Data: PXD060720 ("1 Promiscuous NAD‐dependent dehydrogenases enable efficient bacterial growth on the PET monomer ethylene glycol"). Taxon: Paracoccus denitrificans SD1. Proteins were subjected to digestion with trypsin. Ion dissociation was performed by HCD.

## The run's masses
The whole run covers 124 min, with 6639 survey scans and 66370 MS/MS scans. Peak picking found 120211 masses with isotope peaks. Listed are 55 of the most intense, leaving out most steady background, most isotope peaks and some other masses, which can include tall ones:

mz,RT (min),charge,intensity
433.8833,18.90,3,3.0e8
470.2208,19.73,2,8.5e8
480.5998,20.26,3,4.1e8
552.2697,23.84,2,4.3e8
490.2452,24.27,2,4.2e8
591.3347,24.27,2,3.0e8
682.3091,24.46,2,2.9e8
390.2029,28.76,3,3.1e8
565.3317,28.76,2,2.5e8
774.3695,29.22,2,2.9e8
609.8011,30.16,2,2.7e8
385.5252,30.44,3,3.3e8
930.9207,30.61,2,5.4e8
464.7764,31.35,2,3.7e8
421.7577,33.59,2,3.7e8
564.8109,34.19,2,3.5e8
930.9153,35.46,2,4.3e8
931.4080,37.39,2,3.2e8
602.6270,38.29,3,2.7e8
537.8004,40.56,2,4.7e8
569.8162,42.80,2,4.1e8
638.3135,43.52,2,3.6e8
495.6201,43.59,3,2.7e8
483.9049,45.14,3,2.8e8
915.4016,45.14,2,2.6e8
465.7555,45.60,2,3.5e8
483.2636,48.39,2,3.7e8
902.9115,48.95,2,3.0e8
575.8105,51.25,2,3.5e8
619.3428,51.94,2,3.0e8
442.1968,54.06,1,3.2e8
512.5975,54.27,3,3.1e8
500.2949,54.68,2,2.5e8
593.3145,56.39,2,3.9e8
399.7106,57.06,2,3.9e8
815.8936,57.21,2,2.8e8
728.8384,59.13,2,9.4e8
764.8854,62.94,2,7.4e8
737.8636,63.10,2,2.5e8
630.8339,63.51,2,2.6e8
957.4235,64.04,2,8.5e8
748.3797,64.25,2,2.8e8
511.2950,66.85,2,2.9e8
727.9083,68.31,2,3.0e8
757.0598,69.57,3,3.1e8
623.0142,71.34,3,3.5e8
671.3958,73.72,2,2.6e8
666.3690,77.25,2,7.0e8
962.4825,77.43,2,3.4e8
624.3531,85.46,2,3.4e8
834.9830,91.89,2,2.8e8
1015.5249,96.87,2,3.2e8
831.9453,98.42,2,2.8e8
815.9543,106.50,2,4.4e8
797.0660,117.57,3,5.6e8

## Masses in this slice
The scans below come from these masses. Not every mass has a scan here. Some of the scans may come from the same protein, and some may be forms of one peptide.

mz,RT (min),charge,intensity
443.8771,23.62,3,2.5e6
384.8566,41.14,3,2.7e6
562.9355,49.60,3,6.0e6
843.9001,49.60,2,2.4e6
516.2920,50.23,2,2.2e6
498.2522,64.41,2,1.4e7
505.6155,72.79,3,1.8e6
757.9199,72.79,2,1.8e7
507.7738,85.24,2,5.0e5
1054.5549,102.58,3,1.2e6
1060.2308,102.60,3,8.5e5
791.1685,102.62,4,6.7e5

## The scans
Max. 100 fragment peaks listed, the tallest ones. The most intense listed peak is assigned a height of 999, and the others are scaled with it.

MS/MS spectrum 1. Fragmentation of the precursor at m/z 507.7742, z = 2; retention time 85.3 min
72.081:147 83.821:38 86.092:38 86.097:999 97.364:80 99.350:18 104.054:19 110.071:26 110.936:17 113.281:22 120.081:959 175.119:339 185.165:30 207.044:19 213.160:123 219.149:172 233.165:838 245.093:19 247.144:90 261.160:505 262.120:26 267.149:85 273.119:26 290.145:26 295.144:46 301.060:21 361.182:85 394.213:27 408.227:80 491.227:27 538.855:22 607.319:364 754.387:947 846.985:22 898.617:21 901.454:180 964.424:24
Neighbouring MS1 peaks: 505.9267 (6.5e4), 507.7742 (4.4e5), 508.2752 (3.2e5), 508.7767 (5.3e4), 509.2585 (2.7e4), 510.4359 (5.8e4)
Interpretation: LFFVFADR, confident, 99%
From: Transcriptional regulator AbiEi antitoxin N-terminal domain-containing protein (Pden_1965, A1B3G3)
Labelled peaks: 72.081 immonium V, 86.097 immonium L/I, 120.081 immonium F, 175.119 y_1, 219.149 internal-FV-CO, 233.165 a_2, 247.144 internal-FV, 261.160 b_2, 267.149 internal-FF-CO, 273.119 y_2-NH3, 290.145 y_2, 295.144 internal-FF, 361.182 y_3, 394.213 internal-FFV, 408.227 b_3, 491.227 y_4-NH3, 607.319 y_5, 754.387 y_6, 901.454 y_7

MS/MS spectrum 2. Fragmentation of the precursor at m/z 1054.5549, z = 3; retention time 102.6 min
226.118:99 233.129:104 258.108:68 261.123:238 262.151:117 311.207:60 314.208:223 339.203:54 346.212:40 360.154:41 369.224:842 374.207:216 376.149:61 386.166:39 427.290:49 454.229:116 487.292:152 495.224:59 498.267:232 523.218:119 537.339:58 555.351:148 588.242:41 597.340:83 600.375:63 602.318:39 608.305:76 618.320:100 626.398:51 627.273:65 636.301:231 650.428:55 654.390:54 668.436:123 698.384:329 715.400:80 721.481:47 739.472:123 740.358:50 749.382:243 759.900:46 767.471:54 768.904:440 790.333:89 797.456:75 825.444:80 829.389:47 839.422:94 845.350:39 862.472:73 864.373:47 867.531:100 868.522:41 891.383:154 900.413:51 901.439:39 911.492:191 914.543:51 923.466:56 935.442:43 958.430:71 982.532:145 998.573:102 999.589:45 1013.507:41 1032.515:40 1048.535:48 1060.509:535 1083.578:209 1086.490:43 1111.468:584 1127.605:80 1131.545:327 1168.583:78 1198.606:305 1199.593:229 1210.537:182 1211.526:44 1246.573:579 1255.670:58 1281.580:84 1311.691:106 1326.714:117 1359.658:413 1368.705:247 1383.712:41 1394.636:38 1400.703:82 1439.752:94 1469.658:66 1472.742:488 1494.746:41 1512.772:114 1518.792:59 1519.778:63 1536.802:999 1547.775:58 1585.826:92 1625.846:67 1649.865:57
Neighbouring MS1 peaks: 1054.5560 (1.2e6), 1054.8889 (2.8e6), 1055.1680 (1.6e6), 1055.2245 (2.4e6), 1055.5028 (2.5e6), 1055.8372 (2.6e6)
Interpretation: TLVIGALAQMEQAGELPAGLDTANVTVEPPR, confident, 99%
From: Arginine--tRNA ligase (argS, A1B373)
Labelled peaks: 226.118 internal-PAG, 258.108 internal-EQ, 314.208 b_3, 339.203 internal-LPAG, 369.224 y_3, 386.166 internal-EQAG, 427.290 b_4, 454.229 internal-PAGLD, 498.267 y_4, 537.339 b_6-H2O, 555.351 b_6, 597.340 y_5, 650.428 b_7-H2O, 668.436 b_7, 698.384 y_6, 739.472 b_8, 759.900 y_15-H2O++, 768.904 y_15++, 797.456 y_7, 825.444 y_16++, 867.531 b_9, 911.492 y_8, 982.532 y_9, 998.573 b_10, 1083.578 y_10, 1127.605 b_11, 1198.606 y_11, 1255.670 b_12, 1311.691 y_12, 1326.714 b_13, 1359.658 y_27-NH3++, 1368.705 y_13, 1383.712 b_14, 1439.752 y_14, 1494.746 b_15-H2O, 1512.772 b_15, 1518.792 y_15-H2O, 1519.778 y_15-NH3, 1536.802 y_15, 1625.846 b_16, 1649.865 y_16
Probably co-isolated: LVGSSPILFDEQGGFFTSAVGYTYSYDSR, charge 3, m/z 1055.17; its peaks: 262.151 y_2, 627.273 y_5, 767.471 b_8, 790.333 y_6, 891.383 y_7, 1111.468 y_9, 1210.537 y_10, 1281.580 y_11, 1400.703 b_14, 1469.658 y_13, 1547.775 b_15

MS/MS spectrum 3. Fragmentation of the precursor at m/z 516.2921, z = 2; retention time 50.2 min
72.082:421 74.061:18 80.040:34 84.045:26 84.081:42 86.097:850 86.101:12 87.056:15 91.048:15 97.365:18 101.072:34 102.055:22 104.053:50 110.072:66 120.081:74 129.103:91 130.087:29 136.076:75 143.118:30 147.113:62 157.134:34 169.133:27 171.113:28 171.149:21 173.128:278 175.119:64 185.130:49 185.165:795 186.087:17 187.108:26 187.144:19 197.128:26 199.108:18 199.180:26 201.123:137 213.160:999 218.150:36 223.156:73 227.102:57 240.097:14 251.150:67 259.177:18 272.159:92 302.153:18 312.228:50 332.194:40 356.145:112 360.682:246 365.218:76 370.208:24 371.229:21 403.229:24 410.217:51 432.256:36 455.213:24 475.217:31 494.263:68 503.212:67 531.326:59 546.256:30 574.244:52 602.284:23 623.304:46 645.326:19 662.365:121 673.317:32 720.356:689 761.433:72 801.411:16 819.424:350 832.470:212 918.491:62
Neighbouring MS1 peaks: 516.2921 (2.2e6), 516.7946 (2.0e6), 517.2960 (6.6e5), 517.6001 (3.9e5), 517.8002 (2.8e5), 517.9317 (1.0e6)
Interpretation: IVVPEEFAK, confident, 99%
From: Transcriptional regulator AbiEi antitoxin N-terminal domain-containing protein (Pden_1965, A1B3G3)
Labelled peaks: 72.082 immonium V, 84.045 immonium E-H2O, 84.081 immonium K-NH3, 86.097 immonium L/I, 102.055 immonium E, 120.081 immonium F, 129.103 y_1-H2O, 130.087 y_1-NH3, 147.113 y_1, 169.133 internal-VP-CO, 185.165 a_2, 197.128 internal-VP, 199.108 internal-PE-CO, 201.123 y_2-NH3, 213.160 b_2, 218.150 y_2, 227.102 internal-PE, 312.228 b_3, 356.145 internal-PEE, 360.682 y_6++, 365.218 y_3, 410.217 y_7++, 455.213 internal-VPEE, 494.263 y_4, 503.212 internal-PEEF, 623.304 y_5, 720.356 y_6, 801.411 y_7-H2O, 819.424 y_7, 918.491 y_8
Probably co-isolated: TVAVMVGSLR, charge 2, m/z 516.80; its peaks: 175.119 y_1, 272.159 b_3, 371.229 b_4, 432.256 y_4, 531.326 y_5, 662.365 y_6, 761.433 y_7, 832.470 y_8

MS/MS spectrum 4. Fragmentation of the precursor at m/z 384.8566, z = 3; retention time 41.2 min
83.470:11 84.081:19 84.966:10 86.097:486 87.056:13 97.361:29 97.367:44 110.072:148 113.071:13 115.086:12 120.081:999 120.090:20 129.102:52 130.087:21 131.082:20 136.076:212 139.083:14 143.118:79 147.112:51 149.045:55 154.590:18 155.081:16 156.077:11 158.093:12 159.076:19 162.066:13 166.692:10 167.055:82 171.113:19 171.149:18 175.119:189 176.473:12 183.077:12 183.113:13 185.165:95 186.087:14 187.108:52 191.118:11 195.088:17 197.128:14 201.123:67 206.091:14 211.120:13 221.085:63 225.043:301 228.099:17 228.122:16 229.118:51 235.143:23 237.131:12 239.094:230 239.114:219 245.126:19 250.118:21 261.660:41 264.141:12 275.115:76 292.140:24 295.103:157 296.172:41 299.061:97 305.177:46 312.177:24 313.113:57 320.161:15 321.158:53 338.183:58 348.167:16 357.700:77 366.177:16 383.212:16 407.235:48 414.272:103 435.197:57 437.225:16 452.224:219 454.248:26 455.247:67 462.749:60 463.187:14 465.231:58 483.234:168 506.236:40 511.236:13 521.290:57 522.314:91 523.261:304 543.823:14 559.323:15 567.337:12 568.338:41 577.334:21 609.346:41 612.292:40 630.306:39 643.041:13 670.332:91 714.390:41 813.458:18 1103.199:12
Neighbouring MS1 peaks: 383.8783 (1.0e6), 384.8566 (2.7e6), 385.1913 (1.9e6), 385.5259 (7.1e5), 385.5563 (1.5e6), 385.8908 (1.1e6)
Interpretation: unidentified

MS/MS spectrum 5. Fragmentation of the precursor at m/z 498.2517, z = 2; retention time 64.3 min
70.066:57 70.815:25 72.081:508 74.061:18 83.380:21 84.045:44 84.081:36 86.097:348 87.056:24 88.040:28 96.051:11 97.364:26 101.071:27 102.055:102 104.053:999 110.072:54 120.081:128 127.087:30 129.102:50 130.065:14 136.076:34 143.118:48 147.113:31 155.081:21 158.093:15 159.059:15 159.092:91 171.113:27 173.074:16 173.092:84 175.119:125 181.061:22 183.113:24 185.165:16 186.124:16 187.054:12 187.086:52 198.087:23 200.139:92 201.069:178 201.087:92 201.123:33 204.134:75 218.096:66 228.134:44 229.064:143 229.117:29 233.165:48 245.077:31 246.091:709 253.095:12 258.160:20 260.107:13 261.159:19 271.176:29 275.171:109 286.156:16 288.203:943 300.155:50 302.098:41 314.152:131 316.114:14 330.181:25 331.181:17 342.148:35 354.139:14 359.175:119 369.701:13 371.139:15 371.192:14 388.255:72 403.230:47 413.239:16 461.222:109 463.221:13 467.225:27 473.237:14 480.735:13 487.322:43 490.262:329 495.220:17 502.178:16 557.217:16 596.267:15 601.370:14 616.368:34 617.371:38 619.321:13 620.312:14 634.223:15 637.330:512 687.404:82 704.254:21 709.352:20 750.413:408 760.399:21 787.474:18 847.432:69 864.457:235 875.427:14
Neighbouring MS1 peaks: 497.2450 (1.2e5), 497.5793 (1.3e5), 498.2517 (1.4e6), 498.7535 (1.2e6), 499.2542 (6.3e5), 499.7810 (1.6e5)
Interpretation: MNLFSDIR, confident, 99%
From: Arginine--tRNA ligase (argS, A1B373)
Labelled peaks: 86.097 immonium L/I, 87.056 immonium N, 88.040 immonium D, 104.053 immonium M, 120.081 immonium F, 158.093 y_1-NH3, 175.119 y_1, 200.139 internal-NL-CO, 201.123 internal-DI-CO, 218.096 a_2, 228.134 internal-NL, 229.064 b_2-NH3, 229.117 internal-DI, 233.165 internal-LF-CO, 246.091 b_2, 261.159 internal-LF, 271.176 y_2-NH3, 288.203 y_2, 331.181 a_3, 342.148 b_3-NH3, 359.175 b_3, 403.230 y_3, 463.221 internal-LFSD, 473.237 y_4-NH3, 490.262 y_4, 619.321 y_5-H2O, 637.330 y_5, 750.413 y_6, 847.432 y_7-NH3, 864.457 y_7

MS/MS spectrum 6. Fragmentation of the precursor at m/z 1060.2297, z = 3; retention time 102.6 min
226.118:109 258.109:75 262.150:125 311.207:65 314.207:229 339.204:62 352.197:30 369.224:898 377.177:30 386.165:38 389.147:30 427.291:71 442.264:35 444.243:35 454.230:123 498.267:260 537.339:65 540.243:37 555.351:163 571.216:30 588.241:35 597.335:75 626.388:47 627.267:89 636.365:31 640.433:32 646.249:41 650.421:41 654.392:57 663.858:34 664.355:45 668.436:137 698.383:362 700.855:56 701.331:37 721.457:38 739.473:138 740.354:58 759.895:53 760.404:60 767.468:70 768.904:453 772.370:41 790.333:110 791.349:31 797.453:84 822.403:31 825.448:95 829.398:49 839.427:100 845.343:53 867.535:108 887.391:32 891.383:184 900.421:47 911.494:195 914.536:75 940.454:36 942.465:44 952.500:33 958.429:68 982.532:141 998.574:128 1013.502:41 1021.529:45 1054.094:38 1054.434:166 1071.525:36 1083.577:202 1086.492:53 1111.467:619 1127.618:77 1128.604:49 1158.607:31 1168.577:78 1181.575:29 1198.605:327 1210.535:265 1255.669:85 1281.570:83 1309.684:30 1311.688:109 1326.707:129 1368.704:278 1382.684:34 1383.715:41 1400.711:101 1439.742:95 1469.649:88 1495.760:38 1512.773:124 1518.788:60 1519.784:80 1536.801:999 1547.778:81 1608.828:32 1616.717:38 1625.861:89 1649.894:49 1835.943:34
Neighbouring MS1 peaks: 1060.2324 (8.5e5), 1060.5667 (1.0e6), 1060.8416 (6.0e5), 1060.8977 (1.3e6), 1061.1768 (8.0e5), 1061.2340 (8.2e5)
Interpretation: TLVIGALAQMEQAGELP[Oxidation]AGLDTANVTVEPPR at M+1, possible, 50%; or TLVIGALAQM[Oxidation]EQAGELPAGLDTANVTVEPPR at M+1, unlikely, 30%; or TLVIGALAQM[Oxidation]EQ[Deamidated]AGELPAGLDTANVTVEPPR, unlikely, 10%
From: Arginine--tRNA ligase (argS, A1B373)
Labelled peaks under the best match: 258.109 internal-EQ, 314.207 b_3, 352.197 y_3-NH3, 369.224 y_3, 386.165 internal-EQAG, 389.147 internal-QME, 427.291 b_4, 498.267 y_4, 537.339 b_6-H2O, 555.351 b_6, 597.335 y_5, 650.421 b_7-H2O, 668.436 b_7, 698.383 y_6, 721.457 b_8-H2O, 739.473 b_8, 797.453 y_7, 867.535 b_9, 911.494 y_8, 982.532 y_9, 998.574 b_10, 1083.577 y_10, 1127.618 b_11, 1181.575 y_11-NH3, 1198.605 y_11, 1255.669 b_12, 1309.684 b_13-NH3, 1311.688 y_12, 1326.707 b_13, 1368.704 y_13, 1383.715 b_14, 1439.742 y_14, 1512.773 b_15, 1608.828 b_16-NH3, 1625.861 b_16

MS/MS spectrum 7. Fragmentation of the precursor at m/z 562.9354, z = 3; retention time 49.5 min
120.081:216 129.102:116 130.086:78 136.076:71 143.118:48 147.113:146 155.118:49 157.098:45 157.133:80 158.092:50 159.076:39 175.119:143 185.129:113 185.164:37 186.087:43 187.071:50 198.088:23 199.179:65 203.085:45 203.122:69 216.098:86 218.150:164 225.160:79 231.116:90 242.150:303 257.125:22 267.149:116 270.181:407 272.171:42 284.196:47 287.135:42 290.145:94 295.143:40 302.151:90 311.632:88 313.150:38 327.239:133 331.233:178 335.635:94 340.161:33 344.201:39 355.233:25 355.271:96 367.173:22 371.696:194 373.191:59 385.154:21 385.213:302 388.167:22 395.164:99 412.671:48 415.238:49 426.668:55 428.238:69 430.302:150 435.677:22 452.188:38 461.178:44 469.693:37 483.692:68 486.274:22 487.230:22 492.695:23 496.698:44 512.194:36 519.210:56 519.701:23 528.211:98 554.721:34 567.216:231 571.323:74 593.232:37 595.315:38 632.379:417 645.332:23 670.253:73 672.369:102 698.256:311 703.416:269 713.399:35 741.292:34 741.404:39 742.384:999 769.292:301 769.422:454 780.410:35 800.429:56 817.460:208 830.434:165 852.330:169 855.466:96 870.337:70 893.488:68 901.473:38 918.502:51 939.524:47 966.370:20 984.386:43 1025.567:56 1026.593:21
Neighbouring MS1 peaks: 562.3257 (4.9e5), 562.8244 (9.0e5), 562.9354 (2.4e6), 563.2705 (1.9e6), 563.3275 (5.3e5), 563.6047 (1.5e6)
Interpretation: DAAHGDMATNAAMVLAK, confident, 99%
From: Arginine--tRNA ligase (argS, A1B373)
Labelled peaks: 129.102 y_1-H2O, 130.086 y_1-NH3, 147.113 y_1, 159.076 a_2, 187.071 b_2, 198.088 b_4++, 218.150 y_2, 257.125 internal-NAA, 284.196 internal-VLA, 287.135 internal-ATN, 302.151 internal-AMV, 331.233 y_3, 344.201 internal-MVL, 367.173 a_4, 373.191 internal-AAMV, 385.154 b_8++, 388.167 internal-NAAM, 395.164 b_4, 415.238 internal-AMVL, 426.668 b_9-H2O++, 430.302 y_4, 435.677 b_9++, 452.188 b_5, 483.692 b_10-H2O++, 486.274 y_10-H2O++, 492.695 b_10++, 519.210 b_11-H2O++, 519.701 b_11-NH3++, 528.211 b_11++, 554.721 b_12-H2O++, 567.216 b_6, 632.379 y_6, 698.256 b_7, 703.416 y_7, 769.292 b_8, 800.429 y_8-NH3, 817.460 y_8, 852.330 b_9-H2O, 870.337 b_9, 901.473 y_9-NH3, 918.502 y_9, 966.370 b_10-H2O, 984.386 b_10

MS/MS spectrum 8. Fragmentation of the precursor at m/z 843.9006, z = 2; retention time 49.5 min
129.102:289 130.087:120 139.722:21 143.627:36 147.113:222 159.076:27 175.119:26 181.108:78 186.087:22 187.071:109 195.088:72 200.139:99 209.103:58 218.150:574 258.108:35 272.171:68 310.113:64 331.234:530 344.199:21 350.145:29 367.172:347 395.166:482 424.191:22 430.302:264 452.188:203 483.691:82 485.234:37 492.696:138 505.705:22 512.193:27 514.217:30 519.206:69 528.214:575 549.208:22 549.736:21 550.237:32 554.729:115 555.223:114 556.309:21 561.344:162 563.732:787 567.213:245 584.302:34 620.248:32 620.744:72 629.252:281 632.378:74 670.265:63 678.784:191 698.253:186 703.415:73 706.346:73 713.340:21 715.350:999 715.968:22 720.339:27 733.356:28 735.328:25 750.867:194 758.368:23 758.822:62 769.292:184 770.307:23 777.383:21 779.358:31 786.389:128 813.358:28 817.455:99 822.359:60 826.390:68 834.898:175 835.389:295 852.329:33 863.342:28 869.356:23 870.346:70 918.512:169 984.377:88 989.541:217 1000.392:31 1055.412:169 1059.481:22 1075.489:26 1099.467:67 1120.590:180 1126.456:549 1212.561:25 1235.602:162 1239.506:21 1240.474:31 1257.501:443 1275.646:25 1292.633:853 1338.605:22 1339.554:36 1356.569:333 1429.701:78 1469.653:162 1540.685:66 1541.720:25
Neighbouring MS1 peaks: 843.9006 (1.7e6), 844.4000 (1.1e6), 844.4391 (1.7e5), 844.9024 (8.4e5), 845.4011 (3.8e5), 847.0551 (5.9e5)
Same neutral mass as scan 7, in a different charge state and at about the same time. Shared peaks include scan 7's y_1, y_2, y_3, y_4, y_6, y_7, y_8 and y_9.
Interpretation: DAAHGDMATNAAMVLAK, confident, 99%
From: Arginine--tRNA ligase (argS, A1B373)
Labelled peaks: 129.102 y_1-H2O, 130.087 y_1-NH3, 147.113 y_1, 159.076 a_2, 181.108 internal-AH-CO, 186.087 internal-NA, 187.071 b_2, 195.088 internal-HG, 200.139 y_2-H2O, 209.103 internal-AH, 218.150 y_2, 258.108 b_3, 310.113 internal-HGD, 331.234 y_3, 344.199 internal-MVL, 367.172 a_4, 395.166 b_4, 424.191 a_5, 430.302 y_4, 452.188 b_5, 483.691 b_10-H2O++, 492.696 b_10++, 519.206 b_11-H2O++, 528.214 b_11++, 549.208 b_6-H2O, 554.729 b_12-H2O++, 555.223 b_12-NH3++, 561.344 y_5, 563.732 b_12++, 567.213 b_6, 620.248 b_13-H2O++, 620.744 b_13-NH3++, 629.252 b_13++, 632.378 y_6, 670.265 a_7, 678.784 b_14++, 698.253 b_7, 703.415 y_7, 706.346 y_14-H2O++, 715.350 y_14++, 735.328 b_15++, 750.867 y_15++, 769.292 b_8, 777.383 y_16-H2O++, 786.389 y_16++, 817.455 y_8, 834.898 precursor-H2O++, 835.389 precursor-NH3++, 852.329 b_9-H2O, 870.346 b_9, 918.512 y_9, 984.377 b_10, 989.541 y_10, 1055.412 b_11, 1120.590 y_11, 1126.456 b_12, 1235.602 y_12, 1240.474 b_13-NH3, 1257.501 b_13, 1292.633 y_13, 1356.569 b_14, 1429.701 y_14, 1469.653 b_15, 1540.685 b_16

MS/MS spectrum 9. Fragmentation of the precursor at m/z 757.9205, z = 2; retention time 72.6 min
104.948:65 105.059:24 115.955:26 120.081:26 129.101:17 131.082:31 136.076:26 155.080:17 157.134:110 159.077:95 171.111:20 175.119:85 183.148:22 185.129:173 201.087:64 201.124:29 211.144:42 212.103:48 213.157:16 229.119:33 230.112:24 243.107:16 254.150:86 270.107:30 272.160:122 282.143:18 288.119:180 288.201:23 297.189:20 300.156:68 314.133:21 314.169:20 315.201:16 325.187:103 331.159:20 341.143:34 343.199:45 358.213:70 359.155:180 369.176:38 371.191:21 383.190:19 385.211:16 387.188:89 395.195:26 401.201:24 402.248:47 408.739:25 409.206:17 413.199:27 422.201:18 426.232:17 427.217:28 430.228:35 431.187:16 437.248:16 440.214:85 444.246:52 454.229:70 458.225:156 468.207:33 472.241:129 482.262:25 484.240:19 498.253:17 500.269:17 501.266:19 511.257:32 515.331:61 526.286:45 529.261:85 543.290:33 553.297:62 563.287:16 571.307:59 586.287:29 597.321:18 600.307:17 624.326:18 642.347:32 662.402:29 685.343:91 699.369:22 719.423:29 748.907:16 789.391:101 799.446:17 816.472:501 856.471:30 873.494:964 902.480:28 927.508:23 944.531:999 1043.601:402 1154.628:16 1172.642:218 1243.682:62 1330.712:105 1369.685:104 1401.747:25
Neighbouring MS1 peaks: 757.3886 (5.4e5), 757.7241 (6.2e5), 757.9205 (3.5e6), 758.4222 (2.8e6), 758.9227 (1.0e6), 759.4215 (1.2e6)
Interpretation: IASAEVAGPGFLNLR, confident, 99%
From: Arginine--tRNA ligase (argS, A1B373)
Labelled peaks: 120.081 immonium F, 131.082 internal-AS-CO, 155.080 internal-GP, 157.134 a_2, 159.077 internal-AS, 171.111 internal-VA, 175.119 y_1, 185.129 b_2, 201.087 internal-AE, 201.124 internal-EV-CO, 212.103 internal-GPG, 229.119 internal-EV, 230.112 internal-ASA, 254.150 b_3-H2O, 270.107 internal-SAE-H2O, 272.160 b_3, 282.143 internal-AEV-H2O, 288.119 internal-SAE, 288.201 y_2, 300.156 internal-AEV, 315.201 a_4, 325.187 b_4-H2O, 343.199 b_4, 359.155 internal-ASAE, 371.191 internal-AEVA, 387.188 internal-SAEV, 402.248 y_3, 408.739 y_7++, 437.248 y_8++, 444.246 a_5, 454.229 b_5-H2O, 472.241 b_5, 515.331 y_4, 553.297 b_6-H2O, 571.307 b_6, 642.347 b_7, 662.402 y_5, 699.369 b_8, 719.423 y_6, 748.907 precursor-H2O++, 799.446 y_7-NH3, 816.472 y_7, 856.471 y_8-NH3, 873.494 y_8, 927.508 y_9-NH3, 944.531 y_9, 1043.601 y_10, 1154.628 y_11-H2O, 1172.642 y_11, 1243.682 y_12, 1330.712 y_13, 1401.747 y_14

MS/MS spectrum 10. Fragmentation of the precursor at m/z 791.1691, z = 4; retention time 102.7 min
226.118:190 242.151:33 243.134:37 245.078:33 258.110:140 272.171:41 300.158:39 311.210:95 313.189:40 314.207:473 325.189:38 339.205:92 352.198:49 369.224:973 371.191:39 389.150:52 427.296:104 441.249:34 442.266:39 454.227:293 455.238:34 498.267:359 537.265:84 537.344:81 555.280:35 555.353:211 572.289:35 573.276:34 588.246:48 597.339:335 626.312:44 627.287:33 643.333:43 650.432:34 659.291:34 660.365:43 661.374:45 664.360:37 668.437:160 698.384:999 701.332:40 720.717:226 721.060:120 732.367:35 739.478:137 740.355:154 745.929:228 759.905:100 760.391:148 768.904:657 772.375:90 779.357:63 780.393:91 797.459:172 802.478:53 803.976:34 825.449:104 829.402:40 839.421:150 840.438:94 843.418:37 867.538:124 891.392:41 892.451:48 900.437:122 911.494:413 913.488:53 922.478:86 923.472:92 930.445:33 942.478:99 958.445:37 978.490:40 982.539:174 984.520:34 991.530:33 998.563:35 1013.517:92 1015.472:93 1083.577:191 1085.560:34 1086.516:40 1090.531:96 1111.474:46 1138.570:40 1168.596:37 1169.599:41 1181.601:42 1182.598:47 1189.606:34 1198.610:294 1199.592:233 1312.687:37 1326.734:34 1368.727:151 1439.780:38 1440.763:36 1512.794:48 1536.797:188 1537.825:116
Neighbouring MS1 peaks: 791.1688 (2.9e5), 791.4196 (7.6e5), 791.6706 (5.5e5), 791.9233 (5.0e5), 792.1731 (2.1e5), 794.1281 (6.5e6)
The same neutral mass as scan 2, at another charge and at about the same time. Recurring here: scan 2's y_8, y_9, y_10, y_11, y_13, y_15, y_15++ and y_16++.
Interpretation: TLVIGALAQMEQAGELPAGLDTANVTVEPPR, confident, 99%
From: Arginine--tRNA ligase (argS, A1B373)
Labelled peaks: 226.118 internal-PAG, 242.151 internal-IGA, 243.134 internal-EL, 258.110 internal-EQ, 272.171 y_2, 300.158 internal-GEL, 313.189 internal-LAQ, 314.207 b_3, 339.205 internal-LPAG, 352.198 y_3-NH3, 369.224 y_3, 371.191 internal-AGEL, 389.150 internal-QME, 427.296 b_4, 498.267 y_4, 537.344 b_6-H2O, 555.280 internal-PAGLDT, 555.353 b_6, 597.339 y_5, 650.432 b_7-H2O, 668.437 b_7, 698.384 y_6, 739.478 b_8, 759.905 y_15-H2O++, 760.391 y_15-NH3++, 768.904 y_15++, 797.459 y_7, 825.449 y_16++, 867.538 b_9, 911.494 y_8, 982.539 y_9, 998.563 b_10, 1083.577 y_10, 1181.601 y_11-NH3, 1182.598 y_11-NH3 isotope, 1198.610 y_11, 1326.734 b_13, 1368.727 y_13, 1512.794 b_15, 1536.797 y_15

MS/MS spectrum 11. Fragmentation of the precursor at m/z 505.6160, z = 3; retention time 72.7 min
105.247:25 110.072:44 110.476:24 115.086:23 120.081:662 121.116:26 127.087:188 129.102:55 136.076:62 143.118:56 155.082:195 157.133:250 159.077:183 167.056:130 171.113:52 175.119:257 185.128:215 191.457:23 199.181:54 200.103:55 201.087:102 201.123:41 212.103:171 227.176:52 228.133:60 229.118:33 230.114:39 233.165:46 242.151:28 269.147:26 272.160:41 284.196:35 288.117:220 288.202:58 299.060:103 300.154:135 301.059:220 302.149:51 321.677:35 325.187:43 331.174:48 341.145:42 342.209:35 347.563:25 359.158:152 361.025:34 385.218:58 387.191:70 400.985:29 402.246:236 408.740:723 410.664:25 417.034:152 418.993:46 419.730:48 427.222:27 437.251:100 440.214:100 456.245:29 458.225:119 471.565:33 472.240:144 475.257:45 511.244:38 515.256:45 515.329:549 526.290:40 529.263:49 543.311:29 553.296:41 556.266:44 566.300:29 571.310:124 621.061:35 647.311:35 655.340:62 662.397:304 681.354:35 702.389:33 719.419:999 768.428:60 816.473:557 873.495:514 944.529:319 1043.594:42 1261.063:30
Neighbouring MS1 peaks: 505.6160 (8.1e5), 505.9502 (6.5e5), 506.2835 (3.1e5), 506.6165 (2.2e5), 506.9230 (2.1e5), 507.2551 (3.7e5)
The same neutral mass as scan 9, in a different charge state and at about the same time. Shared peaks include scan 9's y_5, y_6, y_7, y_7++, y_8, y_8++, y_9 and y_10.
Interpretation: IASAEVAGPGFLNLR, confident, 99%
From: Arginine--tRNA ligase (argS, A1B373)
Labelled peaks: 120.081 immonium F, 127.087 internal-GP-CO, 143.118 internal-VA-CO, 155.082 internal-GP, 157.133 a_2, 159.077 internal-AS, 171.113 internal-VA, 175.119 y_1, 185.128 b_2, 201.087 internal-AE, 201.123 internal-EV-CO, 212.103 internal-GPG, 228.133 internal-LN, 229.118 internal-EV, 230.114 internal-ASA, 272.160 b_3, 288.117 internal-SAE, 288.202 y_2, 300.154 internal-AEV, 302.149 internal-PGF, 325.187 b_4-H2O, 359.158 internal-ASAE, 385.218 y_3-NH3, 402.246 y_3, 408.740 y_7++, 437.251 y_8++, 472.240 b_5, 515.329 y_4, 543.311 a_6, 553.296 b_6-H2O, 571.310 b_6, 662.397 y_5, 681.354 b_8-H2O, 702.389 y_6-NH3, 719.419 y_6, 816.473 y_7, 873.495 y_8, 944.529 y_9, 1043.594 y_10

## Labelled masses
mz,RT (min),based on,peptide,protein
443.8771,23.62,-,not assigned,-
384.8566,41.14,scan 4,not assigned,-
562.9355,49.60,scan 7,DAAHGDMATNAAMVLAK,argS
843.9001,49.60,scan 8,DAAHGDMATNAAMVLAK,argS
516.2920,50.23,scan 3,IVVPEEFAK,Transcriptional regulator AbiEi antitoxin N-terminal domain-containing protein (A1B3G3)
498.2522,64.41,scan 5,MNLFSDIR,argS
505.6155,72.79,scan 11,IASAEVAGPGFLNLR,argS
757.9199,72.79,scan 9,IASAEVAGPGFLNLR,argS
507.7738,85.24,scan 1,LFFVFADR,Transcriptional regulator AbiEi antitoxin N-terminal domain-containing protein (A1B3G3)
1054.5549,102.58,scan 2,TLVIGALAQMEQAGELPAGLDTANVTVEPPR,argS
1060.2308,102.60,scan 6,TLVIGALAQMEQAGELP[Oxidation]AGLDTANVTVEPPR at M+1 (modification uncertain),argS
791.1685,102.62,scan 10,TLVIGALAQMEQAGELPAGLDTANVTVEPPR,argS

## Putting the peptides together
- Scans 1 and 3: 2 peptides of Transcriptional regulator AbiEi antitoxin N-terminal domain-containing protein (Pden_1965, A1B3G3). These scans cover residues 216-223 and 258-266 of its 273 residues.
- Scans 2, 5, 6, 7, 8, 9, 10 and 11: 4 peptides of Arginine--tRNA ligase (argS, A1B373). These scans cover residues 1-56 and 79-93 of its 581 residues.